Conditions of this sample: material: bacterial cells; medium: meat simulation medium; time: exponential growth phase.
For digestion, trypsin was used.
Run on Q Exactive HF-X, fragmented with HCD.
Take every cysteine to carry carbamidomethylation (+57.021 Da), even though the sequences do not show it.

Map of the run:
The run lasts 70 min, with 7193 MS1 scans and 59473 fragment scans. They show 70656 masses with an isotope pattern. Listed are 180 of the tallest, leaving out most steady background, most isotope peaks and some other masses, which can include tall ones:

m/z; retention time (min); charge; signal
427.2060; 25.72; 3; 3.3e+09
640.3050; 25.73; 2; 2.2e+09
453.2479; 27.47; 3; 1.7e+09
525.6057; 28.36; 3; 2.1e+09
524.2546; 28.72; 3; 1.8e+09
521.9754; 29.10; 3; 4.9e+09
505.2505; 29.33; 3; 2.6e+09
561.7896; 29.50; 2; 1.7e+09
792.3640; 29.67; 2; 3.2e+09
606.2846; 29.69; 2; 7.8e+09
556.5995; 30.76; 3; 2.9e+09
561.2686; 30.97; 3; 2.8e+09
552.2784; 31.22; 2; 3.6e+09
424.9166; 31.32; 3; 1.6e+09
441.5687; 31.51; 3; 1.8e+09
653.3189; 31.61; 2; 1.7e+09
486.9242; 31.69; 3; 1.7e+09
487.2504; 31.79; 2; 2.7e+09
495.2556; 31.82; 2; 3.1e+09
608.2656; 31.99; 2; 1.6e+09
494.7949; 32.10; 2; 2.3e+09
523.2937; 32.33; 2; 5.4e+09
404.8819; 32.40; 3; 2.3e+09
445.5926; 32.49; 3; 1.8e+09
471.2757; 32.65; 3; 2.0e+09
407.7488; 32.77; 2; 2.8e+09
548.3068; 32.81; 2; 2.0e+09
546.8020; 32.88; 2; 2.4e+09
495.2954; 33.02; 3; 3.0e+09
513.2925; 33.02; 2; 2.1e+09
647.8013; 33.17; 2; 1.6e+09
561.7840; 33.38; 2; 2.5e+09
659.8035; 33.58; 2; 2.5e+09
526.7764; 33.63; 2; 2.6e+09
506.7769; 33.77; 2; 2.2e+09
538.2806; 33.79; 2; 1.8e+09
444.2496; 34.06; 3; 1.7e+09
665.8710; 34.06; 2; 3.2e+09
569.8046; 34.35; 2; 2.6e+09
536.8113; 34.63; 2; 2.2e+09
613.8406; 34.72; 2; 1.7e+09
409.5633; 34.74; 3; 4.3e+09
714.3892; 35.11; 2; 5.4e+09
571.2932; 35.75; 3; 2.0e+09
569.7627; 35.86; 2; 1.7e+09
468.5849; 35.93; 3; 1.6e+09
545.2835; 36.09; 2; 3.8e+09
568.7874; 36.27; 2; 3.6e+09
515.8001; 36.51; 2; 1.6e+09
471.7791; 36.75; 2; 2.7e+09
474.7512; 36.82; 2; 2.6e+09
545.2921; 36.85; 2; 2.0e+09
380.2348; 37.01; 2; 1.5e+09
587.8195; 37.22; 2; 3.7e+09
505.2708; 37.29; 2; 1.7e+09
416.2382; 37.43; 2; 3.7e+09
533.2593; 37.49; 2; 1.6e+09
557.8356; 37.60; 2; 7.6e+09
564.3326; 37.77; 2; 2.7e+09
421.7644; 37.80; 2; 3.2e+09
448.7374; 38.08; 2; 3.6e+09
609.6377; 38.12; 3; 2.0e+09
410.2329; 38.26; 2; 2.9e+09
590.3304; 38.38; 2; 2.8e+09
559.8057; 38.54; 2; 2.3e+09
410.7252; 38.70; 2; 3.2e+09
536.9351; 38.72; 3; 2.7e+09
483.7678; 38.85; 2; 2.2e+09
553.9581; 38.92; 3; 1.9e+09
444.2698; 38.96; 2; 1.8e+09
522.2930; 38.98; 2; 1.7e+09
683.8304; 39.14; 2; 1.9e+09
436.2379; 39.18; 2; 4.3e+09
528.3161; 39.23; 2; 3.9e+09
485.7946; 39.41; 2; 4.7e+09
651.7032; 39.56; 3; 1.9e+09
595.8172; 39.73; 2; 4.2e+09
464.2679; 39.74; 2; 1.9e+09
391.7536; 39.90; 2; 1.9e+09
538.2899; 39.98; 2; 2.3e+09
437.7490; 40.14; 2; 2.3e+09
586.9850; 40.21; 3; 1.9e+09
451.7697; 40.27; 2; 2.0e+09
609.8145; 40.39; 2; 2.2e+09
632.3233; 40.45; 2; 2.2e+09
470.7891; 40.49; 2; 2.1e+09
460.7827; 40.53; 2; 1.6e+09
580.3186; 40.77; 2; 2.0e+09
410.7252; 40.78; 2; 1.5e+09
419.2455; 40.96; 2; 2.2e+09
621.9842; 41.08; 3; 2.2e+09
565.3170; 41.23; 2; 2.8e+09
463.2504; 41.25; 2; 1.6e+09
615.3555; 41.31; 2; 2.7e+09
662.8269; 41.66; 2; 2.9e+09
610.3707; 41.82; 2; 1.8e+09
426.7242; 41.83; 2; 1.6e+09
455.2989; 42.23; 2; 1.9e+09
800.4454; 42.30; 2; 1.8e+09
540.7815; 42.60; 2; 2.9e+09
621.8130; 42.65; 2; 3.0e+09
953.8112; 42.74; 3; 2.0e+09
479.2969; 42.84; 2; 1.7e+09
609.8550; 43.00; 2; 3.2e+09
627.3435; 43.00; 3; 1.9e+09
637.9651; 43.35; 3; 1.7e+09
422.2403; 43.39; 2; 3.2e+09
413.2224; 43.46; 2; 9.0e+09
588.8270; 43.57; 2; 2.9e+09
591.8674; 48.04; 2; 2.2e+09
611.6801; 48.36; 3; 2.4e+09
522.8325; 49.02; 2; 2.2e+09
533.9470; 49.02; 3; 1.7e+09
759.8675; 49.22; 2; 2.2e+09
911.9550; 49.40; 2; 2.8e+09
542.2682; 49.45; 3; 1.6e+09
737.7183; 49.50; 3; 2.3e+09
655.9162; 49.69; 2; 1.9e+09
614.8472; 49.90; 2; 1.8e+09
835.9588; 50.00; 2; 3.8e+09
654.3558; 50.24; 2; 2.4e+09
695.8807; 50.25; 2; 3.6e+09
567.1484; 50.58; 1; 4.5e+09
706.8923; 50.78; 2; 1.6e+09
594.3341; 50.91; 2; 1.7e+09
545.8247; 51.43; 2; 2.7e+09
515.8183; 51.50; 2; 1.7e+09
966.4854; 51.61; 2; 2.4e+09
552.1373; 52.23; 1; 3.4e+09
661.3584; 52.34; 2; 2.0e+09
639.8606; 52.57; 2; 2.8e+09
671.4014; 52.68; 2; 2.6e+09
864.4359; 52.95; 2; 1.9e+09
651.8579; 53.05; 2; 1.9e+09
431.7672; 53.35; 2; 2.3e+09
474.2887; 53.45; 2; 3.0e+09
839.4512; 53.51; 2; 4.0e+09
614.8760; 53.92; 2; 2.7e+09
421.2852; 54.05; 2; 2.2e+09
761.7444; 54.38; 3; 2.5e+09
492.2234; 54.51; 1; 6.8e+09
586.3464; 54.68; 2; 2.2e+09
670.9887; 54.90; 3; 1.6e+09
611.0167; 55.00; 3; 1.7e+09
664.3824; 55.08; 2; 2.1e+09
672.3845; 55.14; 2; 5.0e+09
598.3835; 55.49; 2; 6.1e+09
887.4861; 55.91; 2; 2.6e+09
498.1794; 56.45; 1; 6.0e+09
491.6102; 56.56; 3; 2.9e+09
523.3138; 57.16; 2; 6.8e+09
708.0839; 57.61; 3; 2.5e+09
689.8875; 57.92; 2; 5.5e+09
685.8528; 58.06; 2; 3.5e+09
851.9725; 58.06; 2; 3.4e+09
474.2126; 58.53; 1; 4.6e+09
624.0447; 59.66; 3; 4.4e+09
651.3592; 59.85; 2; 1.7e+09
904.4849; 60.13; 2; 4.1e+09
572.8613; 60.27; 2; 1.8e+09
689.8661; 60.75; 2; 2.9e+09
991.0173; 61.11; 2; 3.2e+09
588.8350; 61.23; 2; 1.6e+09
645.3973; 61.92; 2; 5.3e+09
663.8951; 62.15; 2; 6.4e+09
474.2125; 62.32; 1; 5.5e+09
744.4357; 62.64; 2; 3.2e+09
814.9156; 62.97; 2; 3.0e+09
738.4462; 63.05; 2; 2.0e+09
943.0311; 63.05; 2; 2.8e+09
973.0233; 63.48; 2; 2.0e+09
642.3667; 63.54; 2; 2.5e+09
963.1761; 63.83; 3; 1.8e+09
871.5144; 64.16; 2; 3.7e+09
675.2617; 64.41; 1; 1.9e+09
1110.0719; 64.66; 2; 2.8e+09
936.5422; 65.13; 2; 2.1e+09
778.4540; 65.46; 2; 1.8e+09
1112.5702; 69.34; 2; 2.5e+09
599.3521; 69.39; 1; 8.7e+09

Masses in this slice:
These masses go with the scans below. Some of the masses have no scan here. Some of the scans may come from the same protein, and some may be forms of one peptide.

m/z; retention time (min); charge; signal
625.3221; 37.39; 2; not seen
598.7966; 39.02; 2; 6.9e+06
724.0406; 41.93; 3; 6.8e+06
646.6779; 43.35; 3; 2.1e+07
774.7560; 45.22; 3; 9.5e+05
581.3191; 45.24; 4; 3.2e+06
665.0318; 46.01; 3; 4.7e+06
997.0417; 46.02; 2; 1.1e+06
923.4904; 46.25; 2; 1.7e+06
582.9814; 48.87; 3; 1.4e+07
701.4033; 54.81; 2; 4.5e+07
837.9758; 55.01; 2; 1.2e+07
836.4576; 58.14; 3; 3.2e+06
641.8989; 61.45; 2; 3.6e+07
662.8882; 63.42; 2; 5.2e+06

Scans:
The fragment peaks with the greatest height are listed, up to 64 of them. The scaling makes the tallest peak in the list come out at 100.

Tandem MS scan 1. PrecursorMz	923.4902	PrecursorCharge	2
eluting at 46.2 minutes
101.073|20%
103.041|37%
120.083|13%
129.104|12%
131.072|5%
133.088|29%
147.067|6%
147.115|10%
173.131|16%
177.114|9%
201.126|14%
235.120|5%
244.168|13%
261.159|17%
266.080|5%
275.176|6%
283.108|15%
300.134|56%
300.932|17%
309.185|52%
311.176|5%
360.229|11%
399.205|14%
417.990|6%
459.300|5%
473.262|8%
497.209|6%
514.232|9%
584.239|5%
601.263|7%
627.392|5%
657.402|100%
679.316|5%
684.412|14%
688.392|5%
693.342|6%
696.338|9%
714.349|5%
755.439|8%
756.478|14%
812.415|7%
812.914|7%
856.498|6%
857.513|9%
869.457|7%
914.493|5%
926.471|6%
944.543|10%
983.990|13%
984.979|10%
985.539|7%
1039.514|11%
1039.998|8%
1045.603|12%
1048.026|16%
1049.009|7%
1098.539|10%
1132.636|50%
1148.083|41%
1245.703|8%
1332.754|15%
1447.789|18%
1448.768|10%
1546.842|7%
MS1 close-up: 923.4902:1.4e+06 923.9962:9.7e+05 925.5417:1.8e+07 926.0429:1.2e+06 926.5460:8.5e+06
What each peak is: Q immonium 101.073, y(1)-H2O 129.104, y(1) 147.115, int SI-CO 173.131, int SI 201.126, y(2) 261.159, b(3)-NH3 283.108, b(3) 300.134, y(3) 360.229, b(4) 399.205, b(5)-NH3 497.209, b(5) 514.232, b(6)-NH3 584.239, b(6) 601.263, y(6) 657.402, b(7)-H2O 696.338, b(7) 714.349, y(7) 756.478, y(8) 857.513, precursor-H2O++ 914.493, y(10) 1045.603, y(11) 1132.636, y(13) 1332.754, y(14) 1447.789, y(15) 1546.842
Candidate sequences:
1. NGQVDSISTSTVPSLVNK (near certain)
Protein: WxL domain-containing protein (MX635_13040, A0AAW8RCW1)

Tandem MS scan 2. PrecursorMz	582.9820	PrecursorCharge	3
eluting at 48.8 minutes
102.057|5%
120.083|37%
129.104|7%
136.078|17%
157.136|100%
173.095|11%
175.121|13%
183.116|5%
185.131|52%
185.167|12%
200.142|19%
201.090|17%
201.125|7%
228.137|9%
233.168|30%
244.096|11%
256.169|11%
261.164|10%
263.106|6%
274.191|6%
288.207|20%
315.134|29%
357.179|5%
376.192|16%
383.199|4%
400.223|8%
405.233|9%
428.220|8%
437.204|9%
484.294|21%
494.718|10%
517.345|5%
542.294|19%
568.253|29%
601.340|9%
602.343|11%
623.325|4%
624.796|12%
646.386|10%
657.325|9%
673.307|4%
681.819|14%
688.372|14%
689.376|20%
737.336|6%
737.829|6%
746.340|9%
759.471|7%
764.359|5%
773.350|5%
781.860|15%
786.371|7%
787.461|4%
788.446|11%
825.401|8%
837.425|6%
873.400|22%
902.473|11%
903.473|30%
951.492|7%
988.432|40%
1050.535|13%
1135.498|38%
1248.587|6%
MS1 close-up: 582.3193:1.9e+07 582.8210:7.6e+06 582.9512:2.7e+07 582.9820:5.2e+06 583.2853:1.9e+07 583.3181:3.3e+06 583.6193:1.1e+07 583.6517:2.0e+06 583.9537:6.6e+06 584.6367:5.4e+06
What each peak is: F immonium 120.083, Y immonium 136.078, y(4)-NH3++ 201.125, y(6) 646.386, y(7) 759.471, b(7) 825.401
Candidate sequences:
1. FTNHPDIYLEVATVK (toss-up)
Protein: DNA-directed DNA polymerase (dnaX, A0AAW8R5M6), if the peptide is right

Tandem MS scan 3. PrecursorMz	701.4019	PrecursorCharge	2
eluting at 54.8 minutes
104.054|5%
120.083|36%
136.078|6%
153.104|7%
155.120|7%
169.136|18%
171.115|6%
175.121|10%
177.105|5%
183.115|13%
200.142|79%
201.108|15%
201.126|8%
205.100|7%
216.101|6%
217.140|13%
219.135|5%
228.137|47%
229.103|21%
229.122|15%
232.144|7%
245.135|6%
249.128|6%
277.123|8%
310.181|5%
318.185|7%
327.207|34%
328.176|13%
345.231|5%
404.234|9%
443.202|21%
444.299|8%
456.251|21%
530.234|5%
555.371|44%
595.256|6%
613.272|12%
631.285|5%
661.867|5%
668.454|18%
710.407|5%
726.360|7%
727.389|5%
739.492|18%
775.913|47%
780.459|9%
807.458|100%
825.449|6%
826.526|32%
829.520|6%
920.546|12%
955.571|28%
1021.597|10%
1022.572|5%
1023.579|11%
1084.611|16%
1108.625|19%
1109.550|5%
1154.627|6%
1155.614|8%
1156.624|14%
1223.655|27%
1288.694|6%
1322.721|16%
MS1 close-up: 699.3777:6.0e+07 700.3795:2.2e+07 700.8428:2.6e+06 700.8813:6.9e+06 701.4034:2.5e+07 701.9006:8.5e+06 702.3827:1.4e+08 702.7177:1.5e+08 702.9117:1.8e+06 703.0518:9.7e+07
What each peak is: F immonium 120.083, b(2)-H2O 153.104, b(2) 171.115, y(1) 175.121, b(3) 318.185, y(5) 555.371, y(6) 668.454, y(7) 739.492, y(8) 826.526, y(9) 955.571, y(10) 1084.611, y(12) 1288.694
Candidate sequences:
1. IGFEESALPVIAR (near certain)
Protein: DNA-directed DNA polymerase (dnaX, A0AAW8R5M6)
Looks chimeric with: NLVEVPMVDSTIPHEVIGR, 3+, precursor 702.38. Ions: b(2) 228.137, y(2) 232.144, b(3) 327.207, y(3) 345.231, y(4) 444.299, b(4) 456.251, y(6) 710.407, y(7) 807.458, y(8) 920.546, y(9) 1021.597, y(10) 1108.625, y(11) 1223.655, y(12) 1322.721

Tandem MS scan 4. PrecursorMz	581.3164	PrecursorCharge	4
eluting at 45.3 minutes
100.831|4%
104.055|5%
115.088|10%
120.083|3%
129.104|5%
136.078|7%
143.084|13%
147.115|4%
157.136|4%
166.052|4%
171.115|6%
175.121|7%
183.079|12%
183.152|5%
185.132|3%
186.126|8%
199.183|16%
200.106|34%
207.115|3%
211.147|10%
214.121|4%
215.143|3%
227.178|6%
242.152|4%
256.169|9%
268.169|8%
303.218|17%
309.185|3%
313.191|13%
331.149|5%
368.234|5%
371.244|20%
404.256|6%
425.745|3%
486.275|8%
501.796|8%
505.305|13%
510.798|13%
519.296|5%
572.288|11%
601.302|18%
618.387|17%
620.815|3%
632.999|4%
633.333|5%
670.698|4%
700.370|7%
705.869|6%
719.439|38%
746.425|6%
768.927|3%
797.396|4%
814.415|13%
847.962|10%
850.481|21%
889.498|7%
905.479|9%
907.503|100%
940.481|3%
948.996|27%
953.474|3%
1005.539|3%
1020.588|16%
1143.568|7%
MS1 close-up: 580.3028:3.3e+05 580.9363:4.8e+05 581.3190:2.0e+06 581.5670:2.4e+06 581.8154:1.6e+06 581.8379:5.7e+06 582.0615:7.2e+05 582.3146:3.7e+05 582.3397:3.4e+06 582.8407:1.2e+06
What each peak is: F immonium 120.083, Y immonium 136.078, y(1) 175.121, b(2)-NH3 183.079, b(2) 200.106, y(2) 303.218, b(3) 313.191, y(4) 519.296, y(16)+++ 632.999, y(16)+++ isotope 633.333, y(17)+++ 670.698, y(6) 746.425, y(12)++ 768.927, y(14)++ 847.962, y(15)++ 905.479, y(16)-NH3++ 940.481, y(16)++ 948.996, y(17)++ 1005.539
Candidate sequences:
1. AQILSDGTFRPNYLQVTDKR (near certain)
Protein: WxL domain-containing protein (MX635_13040, A0AAW8RCW1)
Looks chimeric with: AAIGMTLTGTVK, 2+, precursor 581.84. Ions: b(2) 143.084, y(1) 147.115, b(3) 256.169, y(4) 404.256, y(5) 505.305, y(6) 618.387, y(7) 719.439, y(8) 850.481, y(9) 907.503, y(10) 1020.588

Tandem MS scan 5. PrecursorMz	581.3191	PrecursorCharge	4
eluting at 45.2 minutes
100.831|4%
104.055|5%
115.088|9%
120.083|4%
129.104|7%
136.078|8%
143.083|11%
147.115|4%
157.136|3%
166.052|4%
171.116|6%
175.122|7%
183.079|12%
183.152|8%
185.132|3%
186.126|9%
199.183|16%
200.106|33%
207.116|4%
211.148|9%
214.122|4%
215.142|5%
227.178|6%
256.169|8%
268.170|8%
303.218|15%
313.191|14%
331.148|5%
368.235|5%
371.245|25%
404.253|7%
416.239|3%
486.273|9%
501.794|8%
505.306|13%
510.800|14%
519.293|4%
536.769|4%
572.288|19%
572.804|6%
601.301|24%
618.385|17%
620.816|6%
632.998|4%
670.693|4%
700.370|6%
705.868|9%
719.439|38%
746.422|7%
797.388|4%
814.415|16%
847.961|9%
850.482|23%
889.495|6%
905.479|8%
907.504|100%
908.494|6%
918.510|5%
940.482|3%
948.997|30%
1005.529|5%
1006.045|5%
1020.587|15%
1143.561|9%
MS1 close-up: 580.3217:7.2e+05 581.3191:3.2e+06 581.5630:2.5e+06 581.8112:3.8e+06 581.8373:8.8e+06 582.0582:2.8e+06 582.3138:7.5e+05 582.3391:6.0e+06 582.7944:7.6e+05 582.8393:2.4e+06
The same precursor as scan 4 and at about the same time. Recurring here: scan 4's y(4), y(6), y(14)++, y(15)++, y(16)++, y(16)+++, y(17)++ and y(17)+++.
What each peak is: F immonium 120.083, Y immonium 136.078, y(1) 175.122, b(2)-NH3 183.079, b(2) 200.106, y(2) 303.218, b(3) 313.191, y(4) 519.293, y(16)+++ 632.998, y(17)+++ 670.693, y(6) 746.422, y(14)++ 847.961, y(15)++ 905.479, y(16)-NH3++ 940.482, y(16)++ 948.997, y(17)++ 1005.529
Candidate sequences:
1. AQILSDGTFRPNYLQVTDKR (very likely)
Protein: WxL domain-containing protein (MX635_13040, A0AAW8RCW1)
Looks chimeric with: AAIGMTLTGTVK, 2+, precursor 581.84. Ions: b(2) 143.083, y(1) 147.115, b(3) 256.169, y(4) 404.253, y(5) 505.306, y(6) 618.385, y(7) 719.439, y(8) 850.482, y(9) 907.504, y(10) 1020.587

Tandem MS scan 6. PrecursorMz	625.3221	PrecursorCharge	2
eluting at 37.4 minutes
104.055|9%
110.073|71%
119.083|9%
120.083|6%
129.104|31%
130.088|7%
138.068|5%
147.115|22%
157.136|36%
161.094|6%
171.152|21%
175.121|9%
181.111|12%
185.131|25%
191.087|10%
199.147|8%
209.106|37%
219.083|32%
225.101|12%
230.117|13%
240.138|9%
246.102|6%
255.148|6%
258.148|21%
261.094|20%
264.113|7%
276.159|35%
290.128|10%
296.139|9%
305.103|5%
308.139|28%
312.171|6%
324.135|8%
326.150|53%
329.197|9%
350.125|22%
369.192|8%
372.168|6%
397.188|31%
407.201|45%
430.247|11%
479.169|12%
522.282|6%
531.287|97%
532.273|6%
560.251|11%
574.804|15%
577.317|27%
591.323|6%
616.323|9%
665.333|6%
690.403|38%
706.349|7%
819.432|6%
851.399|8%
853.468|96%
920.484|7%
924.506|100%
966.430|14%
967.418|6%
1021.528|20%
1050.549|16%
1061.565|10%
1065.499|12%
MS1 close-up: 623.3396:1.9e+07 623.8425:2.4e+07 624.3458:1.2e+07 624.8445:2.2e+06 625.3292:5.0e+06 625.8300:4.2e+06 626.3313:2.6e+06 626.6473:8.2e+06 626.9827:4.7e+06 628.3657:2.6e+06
What each peak is: H immonium 110.073, F immonium 120.083, a(2) 161.094, y(1) 175.121, int HA-CO 181.111, int HA 209.106, int SH 225.101, y(2)-NH3 255.148, int SHA 296.139, b(3)-H2O 308.139, y(3)-NH3 312.171, b(3) 326.150, y(3) 329.197, a(4) 369.192, int HAY 372.168, b(4) 397.188, y(4) 430.247, y(9)-H2O++ 522.282, y(9)++ 531.287, b(5) 560.251, y(10)++ 574.804, y(5) 577.317, precursor-H2O++ 616.323, y(6) 690.403, y(7) 853.468, y(8) 924.506, y(9) 1061.565
Candidate sequences:
1. TSHAYLFTGPR (very likely)
Protein: DNA-directed DNA polymerase (dnaX, A0AAW8R5M6)

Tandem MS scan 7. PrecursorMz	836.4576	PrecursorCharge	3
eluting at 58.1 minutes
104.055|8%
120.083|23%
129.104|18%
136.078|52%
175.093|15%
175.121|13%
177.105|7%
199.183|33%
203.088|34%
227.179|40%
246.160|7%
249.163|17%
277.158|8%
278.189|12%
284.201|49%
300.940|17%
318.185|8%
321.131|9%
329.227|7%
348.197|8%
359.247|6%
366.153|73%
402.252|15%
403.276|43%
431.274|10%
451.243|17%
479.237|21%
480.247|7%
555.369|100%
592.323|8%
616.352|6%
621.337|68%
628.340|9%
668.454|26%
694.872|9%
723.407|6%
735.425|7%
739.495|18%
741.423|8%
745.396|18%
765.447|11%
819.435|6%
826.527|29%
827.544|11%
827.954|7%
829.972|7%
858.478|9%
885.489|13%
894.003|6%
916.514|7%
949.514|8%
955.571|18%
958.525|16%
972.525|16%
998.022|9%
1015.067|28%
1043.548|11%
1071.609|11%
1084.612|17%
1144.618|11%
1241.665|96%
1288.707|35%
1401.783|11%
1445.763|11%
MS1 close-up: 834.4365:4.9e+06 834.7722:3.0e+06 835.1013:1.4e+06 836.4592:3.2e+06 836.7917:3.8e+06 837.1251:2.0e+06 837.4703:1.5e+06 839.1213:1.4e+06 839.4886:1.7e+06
Relative to scan 3, the neutral mass is about 1105.56 Da heavier. The peaks in common include scan 3's y(1), y(5), y(6), y(7), y(8), y(9), y(10) and y(12).
What each peak is: M immonium 104.055, F immonium 120.083, Y immonium 136.078, a(2) 175.093, y(1) 175.121, b(2) 203.088, y(2) 246.160, int YI-CO 249.163, int YI 277.158, y(5)++ 278.189, int IGF 318.185, int AYI 348.197, y(3) 359.247, b(3) 366.153, a(4) 451.243, b(4) 479.237, y(5) 555.369, b(5) 592.323, y(11)++ 616.352, y(6) 668.454, y(7) 739.495, y(14)++ 765.447, y(8) 826.527, y(15)++ 829.972, y(16)-NH3++ 885.489, y(16)++ 894.003, y(17)-H2O++ 949.514, y(9) 955.571, y(17)++ 958.525, y(18)++ 1015.067, y(19)++ 1071.609, y(10) 1084.612, y(12) 1288.707, y(13) 1401.783
Candidate sequences:
1. MAYILEQEKIGFEESALPVIAR (near certain)
Protein: DNA-directed DNA polymerase (dnaX, A0AAW8R5M6)
Looks chimeric with: LLGFPTANIEVDAGVR, 2+, precursor 836.47. Ions: b(2) 227.179, b(3) 284.201, y(4) 402.252, b(4) 431.274, y(7) 745.396, y(8) 858.478, y(9) 972.525, y(11) 1144.618, y(12) 1241.665, y(14) 1445.763

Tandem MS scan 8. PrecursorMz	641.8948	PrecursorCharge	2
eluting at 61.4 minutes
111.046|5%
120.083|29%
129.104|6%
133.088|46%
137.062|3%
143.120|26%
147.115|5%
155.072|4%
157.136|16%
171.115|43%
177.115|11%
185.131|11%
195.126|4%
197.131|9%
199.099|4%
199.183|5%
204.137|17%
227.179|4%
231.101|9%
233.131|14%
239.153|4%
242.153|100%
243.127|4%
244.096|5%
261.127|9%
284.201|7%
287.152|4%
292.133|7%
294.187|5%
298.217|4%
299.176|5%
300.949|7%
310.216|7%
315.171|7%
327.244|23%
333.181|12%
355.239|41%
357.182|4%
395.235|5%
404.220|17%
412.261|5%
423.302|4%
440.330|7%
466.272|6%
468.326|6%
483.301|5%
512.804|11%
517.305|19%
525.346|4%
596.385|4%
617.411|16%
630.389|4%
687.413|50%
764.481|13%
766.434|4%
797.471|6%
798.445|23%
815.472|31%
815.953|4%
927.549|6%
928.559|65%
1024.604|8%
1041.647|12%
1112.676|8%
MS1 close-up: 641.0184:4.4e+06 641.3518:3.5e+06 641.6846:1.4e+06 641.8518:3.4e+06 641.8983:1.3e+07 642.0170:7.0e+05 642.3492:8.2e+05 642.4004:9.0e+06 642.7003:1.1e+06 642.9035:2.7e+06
What each peak is: y(1)-H2O 129.104, a(2) 143.120, y(1) 147.115, int LA-CO 157.136, b(2) 171.115, int LA 185.131, int IL-CO 199.183, y(2) 204.137, int IL 227.179, b(3) 242.153, int GIL 284.201, int LAI 298.217, int LQG 299.176, y(3)-H2O 315.171, a(4) 327.244, y(3) 333.181, b(4) 355.239, y(4) 404.220, int ILQG 412.261, a(5) 440.330, b(5) 468.326, y(5) 517.305, b(6) 596.385, y(6) 630.389, y(7) 687.413, y(8)-NH3 798.445, y(8) 815.472, y(9) 928.559, y(10) 1041.647, y(11) 1112.676
Candidate sequences:
1. GLAILQGILAEGK (very likely)
Protein: DNA-directed DNA polymerase (dnaX, A0AAW8R5M6)

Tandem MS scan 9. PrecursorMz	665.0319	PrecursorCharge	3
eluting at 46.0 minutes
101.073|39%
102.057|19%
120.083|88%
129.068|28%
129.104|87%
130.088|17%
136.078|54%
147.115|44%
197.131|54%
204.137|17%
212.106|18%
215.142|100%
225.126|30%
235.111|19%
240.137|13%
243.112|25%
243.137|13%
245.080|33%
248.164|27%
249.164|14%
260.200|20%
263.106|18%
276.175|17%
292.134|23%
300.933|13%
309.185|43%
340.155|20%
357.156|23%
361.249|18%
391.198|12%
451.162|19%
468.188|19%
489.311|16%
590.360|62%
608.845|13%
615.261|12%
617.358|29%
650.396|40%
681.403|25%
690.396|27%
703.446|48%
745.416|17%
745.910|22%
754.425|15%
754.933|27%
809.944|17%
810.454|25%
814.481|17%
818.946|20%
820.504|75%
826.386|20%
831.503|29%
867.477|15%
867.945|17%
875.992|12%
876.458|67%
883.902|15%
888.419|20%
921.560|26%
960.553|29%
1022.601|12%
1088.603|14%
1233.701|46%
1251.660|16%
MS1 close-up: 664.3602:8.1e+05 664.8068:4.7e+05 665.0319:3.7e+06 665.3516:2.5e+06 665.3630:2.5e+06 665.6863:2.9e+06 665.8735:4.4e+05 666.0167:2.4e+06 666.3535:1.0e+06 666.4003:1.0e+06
What each peak is: a(2) 101.073, F immonium 120.083, b(2) 129.068, y(1)-H2O 129.104, y(1)-NH3 130.088, Y immonium 136.078, y(1) 147.115, int PN 212.106, b(3) 243.112, y(2) 260.200, int FK 276.175, int YQ 292.134, b(4) 357.156, b(5)-NH3 468.188, y(11)-NH3++ 608.845, b(6)-NH3 615.261, y(11)++ 617.358, y(5) 650.396, y(12)++ 681.403, y(13)++ 754.933, y(14)-NH3++ 810.454, y(7) 820.504, y(15)-NH3++ 867.477, y(15)++ 875.992, y(8) 921.560, y(9) 1022.601, y(11) 1233.701
Candidate sequences:
1. AGNNQFKPNTTGIYQVLK (near certain)
Protein: DNA-directed DNA polymerase (dnaX, A0AAW8R5M6)

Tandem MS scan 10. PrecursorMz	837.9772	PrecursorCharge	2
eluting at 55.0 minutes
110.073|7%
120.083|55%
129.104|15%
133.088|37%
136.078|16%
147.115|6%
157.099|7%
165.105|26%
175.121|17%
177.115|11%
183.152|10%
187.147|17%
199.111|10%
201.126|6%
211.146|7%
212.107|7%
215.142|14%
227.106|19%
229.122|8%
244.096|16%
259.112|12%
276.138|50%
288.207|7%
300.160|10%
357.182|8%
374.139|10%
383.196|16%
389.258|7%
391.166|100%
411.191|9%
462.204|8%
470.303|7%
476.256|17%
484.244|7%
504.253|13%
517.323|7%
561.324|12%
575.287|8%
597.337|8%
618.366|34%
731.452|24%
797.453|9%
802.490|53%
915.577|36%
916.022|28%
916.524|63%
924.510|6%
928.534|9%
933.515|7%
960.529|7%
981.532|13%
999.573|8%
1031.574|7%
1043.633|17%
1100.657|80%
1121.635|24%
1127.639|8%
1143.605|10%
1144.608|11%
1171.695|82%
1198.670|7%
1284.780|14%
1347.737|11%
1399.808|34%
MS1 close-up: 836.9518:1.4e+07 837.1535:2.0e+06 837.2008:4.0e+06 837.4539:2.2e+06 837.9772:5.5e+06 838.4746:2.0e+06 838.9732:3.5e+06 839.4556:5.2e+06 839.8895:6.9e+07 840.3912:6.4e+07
What each peak is: F immonium 120.083, y(1) 175.121, int IT-CO 187.147, int DI-CO 201.126, int IT 215.142, int DI 229.122, int QD 244.096, b(2)-NH3 259.112, b(2) 276.138, y(2) 288.207, int DIA 300.160, int QDI 357.182, b(3)-NH3 374.139, y(3) 389.258, b(3) 391.166, a(4) 476.256, b(4) 504.253, b(5) 575.287, y(5) 618.366, y(6) 731.452, y(7) 802.490, y(8) 915.577, y(9) 1043.633, y(10) 1100.657, y(11) 1171.695, y(12) 1284.780, y(13) 1399.808
Candidate sequences:
1. FQDIAGQLAITQTLR (near certain)
Protein: DNA-directed DNA polymerase (dnaX, A0AAW8R5M6)

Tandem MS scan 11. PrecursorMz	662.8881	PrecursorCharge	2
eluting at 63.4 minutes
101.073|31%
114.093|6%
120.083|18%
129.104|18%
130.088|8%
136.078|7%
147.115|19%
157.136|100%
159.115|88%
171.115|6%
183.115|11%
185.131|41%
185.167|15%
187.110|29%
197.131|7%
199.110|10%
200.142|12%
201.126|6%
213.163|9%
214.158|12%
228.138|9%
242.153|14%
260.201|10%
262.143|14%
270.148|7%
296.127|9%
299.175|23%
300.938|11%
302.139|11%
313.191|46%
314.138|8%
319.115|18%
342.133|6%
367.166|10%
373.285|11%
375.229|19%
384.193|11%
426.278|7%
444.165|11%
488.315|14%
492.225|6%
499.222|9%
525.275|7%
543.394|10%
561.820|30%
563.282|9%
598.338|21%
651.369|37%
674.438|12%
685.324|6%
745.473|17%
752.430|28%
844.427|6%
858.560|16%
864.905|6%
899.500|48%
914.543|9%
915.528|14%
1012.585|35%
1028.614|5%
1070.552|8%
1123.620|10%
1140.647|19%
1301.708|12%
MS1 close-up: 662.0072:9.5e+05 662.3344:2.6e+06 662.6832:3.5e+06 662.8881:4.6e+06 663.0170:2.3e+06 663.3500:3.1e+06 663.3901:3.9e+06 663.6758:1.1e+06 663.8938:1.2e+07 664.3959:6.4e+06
What each peak is: Q immonium 101.073, F immonium 120.083, y(1)-H2O 129.104, y(1)-NH3 130.088, Y immonium 136.078, y(1) 147.115, a(2) 157.136, b(2) 185.131, int IQ-CO 214.158, int IQ 242.153, y(2) 262.143, b(3) 313.191, y(3) 375.229, b(4) 426.278, y(4) 488.315, int LFTY 525.275, y(9)-H2O++ 561.820, y(6) 752.430, y(7) 899.500, y(8) 1012.585, y(9)-NH3 1123.620, y(9) 1140.647
Candidate sequences:
1. AIQLFTYLLDK (near certain)
Protein: Sugar ABC transporter substrate-binding protein (MX635_02780, A0A4R9CL12)

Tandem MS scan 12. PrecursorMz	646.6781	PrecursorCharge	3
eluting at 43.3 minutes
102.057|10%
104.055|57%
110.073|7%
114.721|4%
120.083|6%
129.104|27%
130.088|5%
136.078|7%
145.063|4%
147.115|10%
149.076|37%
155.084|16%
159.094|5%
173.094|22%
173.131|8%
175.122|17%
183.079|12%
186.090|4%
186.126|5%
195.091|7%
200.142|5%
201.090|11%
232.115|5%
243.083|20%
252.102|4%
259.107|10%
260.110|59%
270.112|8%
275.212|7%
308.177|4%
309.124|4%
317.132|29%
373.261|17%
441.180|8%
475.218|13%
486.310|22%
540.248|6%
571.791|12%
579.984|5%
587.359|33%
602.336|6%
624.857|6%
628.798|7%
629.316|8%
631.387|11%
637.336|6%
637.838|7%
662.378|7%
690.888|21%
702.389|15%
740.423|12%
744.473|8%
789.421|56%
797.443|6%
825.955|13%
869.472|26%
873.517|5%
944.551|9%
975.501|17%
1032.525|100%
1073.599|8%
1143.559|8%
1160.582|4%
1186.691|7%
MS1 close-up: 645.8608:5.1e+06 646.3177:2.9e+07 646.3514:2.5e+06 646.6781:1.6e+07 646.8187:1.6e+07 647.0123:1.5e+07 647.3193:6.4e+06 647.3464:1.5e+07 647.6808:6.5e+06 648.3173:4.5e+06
What each peak is: a(1) 102.057, H immonium 110.073, y(1)-H2O 129.104, y(1)-NH3 130.088, y(1) 147.115, a(2) 173.094, b(2)-H2O 183.079, b(2) 201.090, int SGN 259.107, b(3)-H2O 270.112, y(2) 275.212, int GHL 308.177, b(5)-H2O 441.180, b(6)-H2O 540.248, y(16)+++ 579.984, y(5) 631.387, y(11)++ 662.378, y(12)++ 690.888, y(13)++ 740.423, y(6) 744.473, y(14)++ 797.443, y(15)++ 825.955, y(16)++ 869.472, y(7) 873.517, y(8) 944.551, y(9) 1073.599, y(10) 1186.691
Candidate sequences:
1. EASGNVGHLEAEINELKK (near certain)
Protein: DNA-directed DNA polymerase (dnaX, A0AAW8R5M6)

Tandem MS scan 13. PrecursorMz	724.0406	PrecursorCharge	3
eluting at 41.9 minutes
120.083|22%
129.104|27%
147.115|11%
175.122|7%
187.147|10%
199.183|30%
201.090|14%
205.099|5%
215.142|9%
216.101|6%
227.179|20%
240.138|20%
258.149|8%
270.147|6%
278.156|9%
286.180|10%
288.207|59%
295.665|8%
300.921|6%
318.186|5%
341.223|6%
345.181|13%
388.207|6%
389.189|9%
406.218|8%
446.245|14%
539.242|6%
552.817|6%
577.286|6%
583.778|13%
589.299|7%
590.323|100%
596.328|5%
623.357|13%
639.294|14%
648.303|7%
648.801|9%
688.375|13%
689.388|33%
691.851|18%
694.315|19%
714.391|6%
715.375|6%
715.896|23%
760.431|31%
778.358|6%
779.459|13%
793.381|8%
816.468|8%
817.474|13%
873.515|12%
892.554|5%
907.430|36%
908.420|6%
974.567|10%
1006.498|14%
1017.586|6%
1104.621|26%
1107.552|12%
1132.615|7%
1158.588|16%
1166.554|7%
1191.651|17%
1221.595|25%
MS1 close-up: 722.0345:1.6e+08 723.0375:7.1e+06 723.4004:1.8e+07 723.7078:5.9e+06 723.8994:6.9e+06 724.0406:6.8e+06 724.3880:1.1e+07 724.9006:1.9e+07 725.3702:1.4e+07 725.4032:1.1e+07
What each peak is: F immonium 120.083, y(1)-H2O 129.104, y(1) 147.115, b(2) 205.099, int TLA 286.180, y(6)++ 295.665, y(6) 590.323, b(12)-H2O++ 639.294, b(12)++ 648.303, b(12)++ isotope 648.801, y(7) 689.388, y(8) 760.431, y(9) 873.515, y(10) 974.567
Candidate sequences:
1. FGDDTNKETSVTLAVPGSTTK with an M+2 precursor (very likely)
Protein: WxL domain-containing protein (MX635_13040, A0AAW8RCW1)

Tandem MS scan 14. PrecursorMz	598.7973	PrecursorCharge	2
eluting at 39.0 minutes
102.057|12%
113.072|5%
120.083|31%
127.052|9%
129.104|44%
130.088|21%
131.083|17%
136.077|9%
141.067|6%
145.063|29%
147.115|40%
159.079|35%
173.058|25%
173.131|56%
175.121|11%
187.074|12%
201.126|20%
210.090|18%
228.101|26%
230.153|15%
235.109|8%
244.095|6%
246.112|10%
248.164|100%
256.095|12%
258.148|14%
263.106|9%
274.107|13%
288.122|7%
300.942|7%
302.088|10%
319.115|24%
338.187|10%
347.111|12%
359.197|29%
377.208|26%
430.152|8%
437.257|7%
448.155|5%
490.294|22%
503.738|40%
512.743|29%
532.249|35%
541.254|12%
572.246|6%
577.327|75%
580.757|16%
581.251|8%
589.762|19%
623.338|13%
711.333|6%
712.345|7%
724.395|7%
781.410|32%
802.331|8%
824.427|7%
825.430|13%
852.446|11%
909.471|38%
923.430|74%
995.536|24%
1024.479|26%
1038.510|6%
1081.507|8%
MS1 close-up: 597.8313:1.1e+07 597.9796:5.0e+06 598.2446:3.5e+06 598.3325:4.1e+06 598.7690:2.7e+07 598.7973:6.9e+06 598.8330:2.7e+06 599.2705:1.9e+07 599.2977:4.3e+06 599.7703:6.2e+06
What each peak is: E immonium 102.057, a(2) 131.083, Y immonium 136.077, b(2)-H2O 141.067, b(2) 159.079, y(1) 175.121, b(3) 288.122, y(2) 338.187, y(3) 437.257, y(4) 623.338, y(6) 781.410, y(7) 852.446, y(8) 909.471, y(9) 1038.510
Candidate sequences:
1. TGEGAGTWVYR (near certain)
Protein: WxL domain-containing protein (MX635_13040, A0AAW8RCW1)

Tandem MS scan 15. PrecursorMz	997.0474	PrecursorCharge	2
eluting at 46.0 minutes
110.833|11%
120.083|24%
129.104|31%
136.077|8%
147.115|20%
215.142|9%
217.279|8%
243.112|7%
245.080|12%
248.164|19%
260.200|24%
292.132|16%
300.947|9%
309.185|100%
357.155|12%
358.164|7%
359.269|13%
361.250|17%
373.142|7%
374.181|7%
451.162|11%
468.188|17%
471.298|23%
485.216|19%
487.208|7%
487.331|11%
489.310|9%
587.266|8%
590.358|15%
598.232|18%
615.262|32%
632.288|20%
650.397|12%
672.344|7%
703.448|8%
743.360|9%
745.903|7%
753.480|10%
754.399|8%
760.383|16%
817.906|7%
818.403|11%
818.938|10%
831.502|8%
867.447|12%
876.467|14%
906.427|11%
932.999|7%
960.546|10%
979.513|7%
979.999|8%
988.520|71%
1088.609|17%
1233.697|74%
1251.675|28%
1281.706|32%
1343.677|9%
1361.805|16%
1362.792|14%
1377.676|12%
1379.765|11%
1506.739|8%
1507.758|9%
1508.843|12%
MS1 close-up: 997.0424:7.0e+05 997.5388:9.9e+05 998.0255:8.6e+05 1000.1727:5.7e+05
Same neutral mass as scan 9, at another charge and at about the same time. The peaks in common include that scan's b(3), b(4), y(1), y(2), y(5) and y(11).
What each peak is: F immonium 120.083, y(1)-H2O 129.104, Y immonium 136.077, y(1) 147.115, b(3) 243.112, y(2) 260.200, int YQ 292.132, b(4) 357.155, y(3) 359.269, b(5)-NH3 468.188, b(5) 485.216, y(4) 487.331, b(6)-NH3 615.262, b(6) 632.288, y(5) 650.397, b(13)++ 672.344, b(7)-NH3 743.360, b(7) 760.383, b(15)++ 817.906, b(15)++ isotope 818.403, b(16)++ 867.447, y(16)++ 932.999, precursor-NH3++ 988.520, y(11) 1233.697, b(13) 1343.677, y(12) 1361.805, b(14) 1506.739, y(13) 1508.843
Candidate sequences:
1. AGNNQFKPNTTGIYQVLK (near certain)
Protein: DNA-directed DNA polymerase (dnaX, A0AAW8R5M6)

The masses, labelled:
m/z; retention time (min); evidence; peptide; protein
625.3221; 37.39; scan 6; TSHAYLFTGPR; dnaX
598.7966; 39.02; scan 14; TGEGAGTWVYR; WxL domain-containing protein (A0AAW8RCW1)
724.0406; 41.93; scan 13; FGDDTNKETSVTLAVPGSTTK with an M+2 precursor; WxL domain-containing protein (A0AAW8RCW1)
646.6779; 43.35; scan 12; EASGNVGHLEAEINELKK; dnaX
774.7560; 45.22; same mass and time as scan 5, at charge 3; AQILSDGTFRPNYLQVTDKR; WxL domain-containing protein (A0AAW8RCW1)
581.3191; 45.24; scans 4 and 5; AQILSDGTFRPNYLQVTDKR; WxL domain-containing protein (A0AAW8RCW1)
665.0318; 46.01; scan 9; AGNNQFKPNTTGIYQVLK; dnaX
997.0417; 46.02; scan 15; AGNNQFKPNTTGIYQVLK; dnaX
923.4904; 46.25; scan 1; NGQVDSISTSTVPSLVNK; WxL domain-containing protein (A0AAW8RCW1)
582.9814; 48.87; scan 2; FTNHPDIYLEVATVK (uncertain); dnaX, if the peptide is right
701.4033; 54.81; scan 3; IGFEESALPVIAR; dnaX
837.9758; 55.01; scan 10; FQDIAGQLAITQTLR; dnaX
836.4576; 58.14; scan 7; MAYILEQEKIGFEESALPVIAR; dnaX
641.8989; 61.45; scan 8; GLAILQGILAEGK; dnaX
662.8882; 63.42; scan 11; AIQLFTYLLDK; Sugar ABC transporter substrate-binding protein (A0A4R9CL12)

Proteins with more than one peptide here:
- Scans 1, 4, 5, 13 and 14: 4 peptides of WxL domain-containing protein (MX635_13040, A0AAW8RCW1). These scans cover residues 102-121, 153-170 and 192-223 of its 246 residues.
- Scans 3, 6, 7, 8, 9, 10, 12 and 15: 7 peptides of DNA-directed DNA polymerase (dnaX, A0AAW8R5M6). These scans cover residues 15-29, 37-47, 187-208, 264-276, 383-400 and 427-444 of its 616 residues. Scan 2 may belong here too.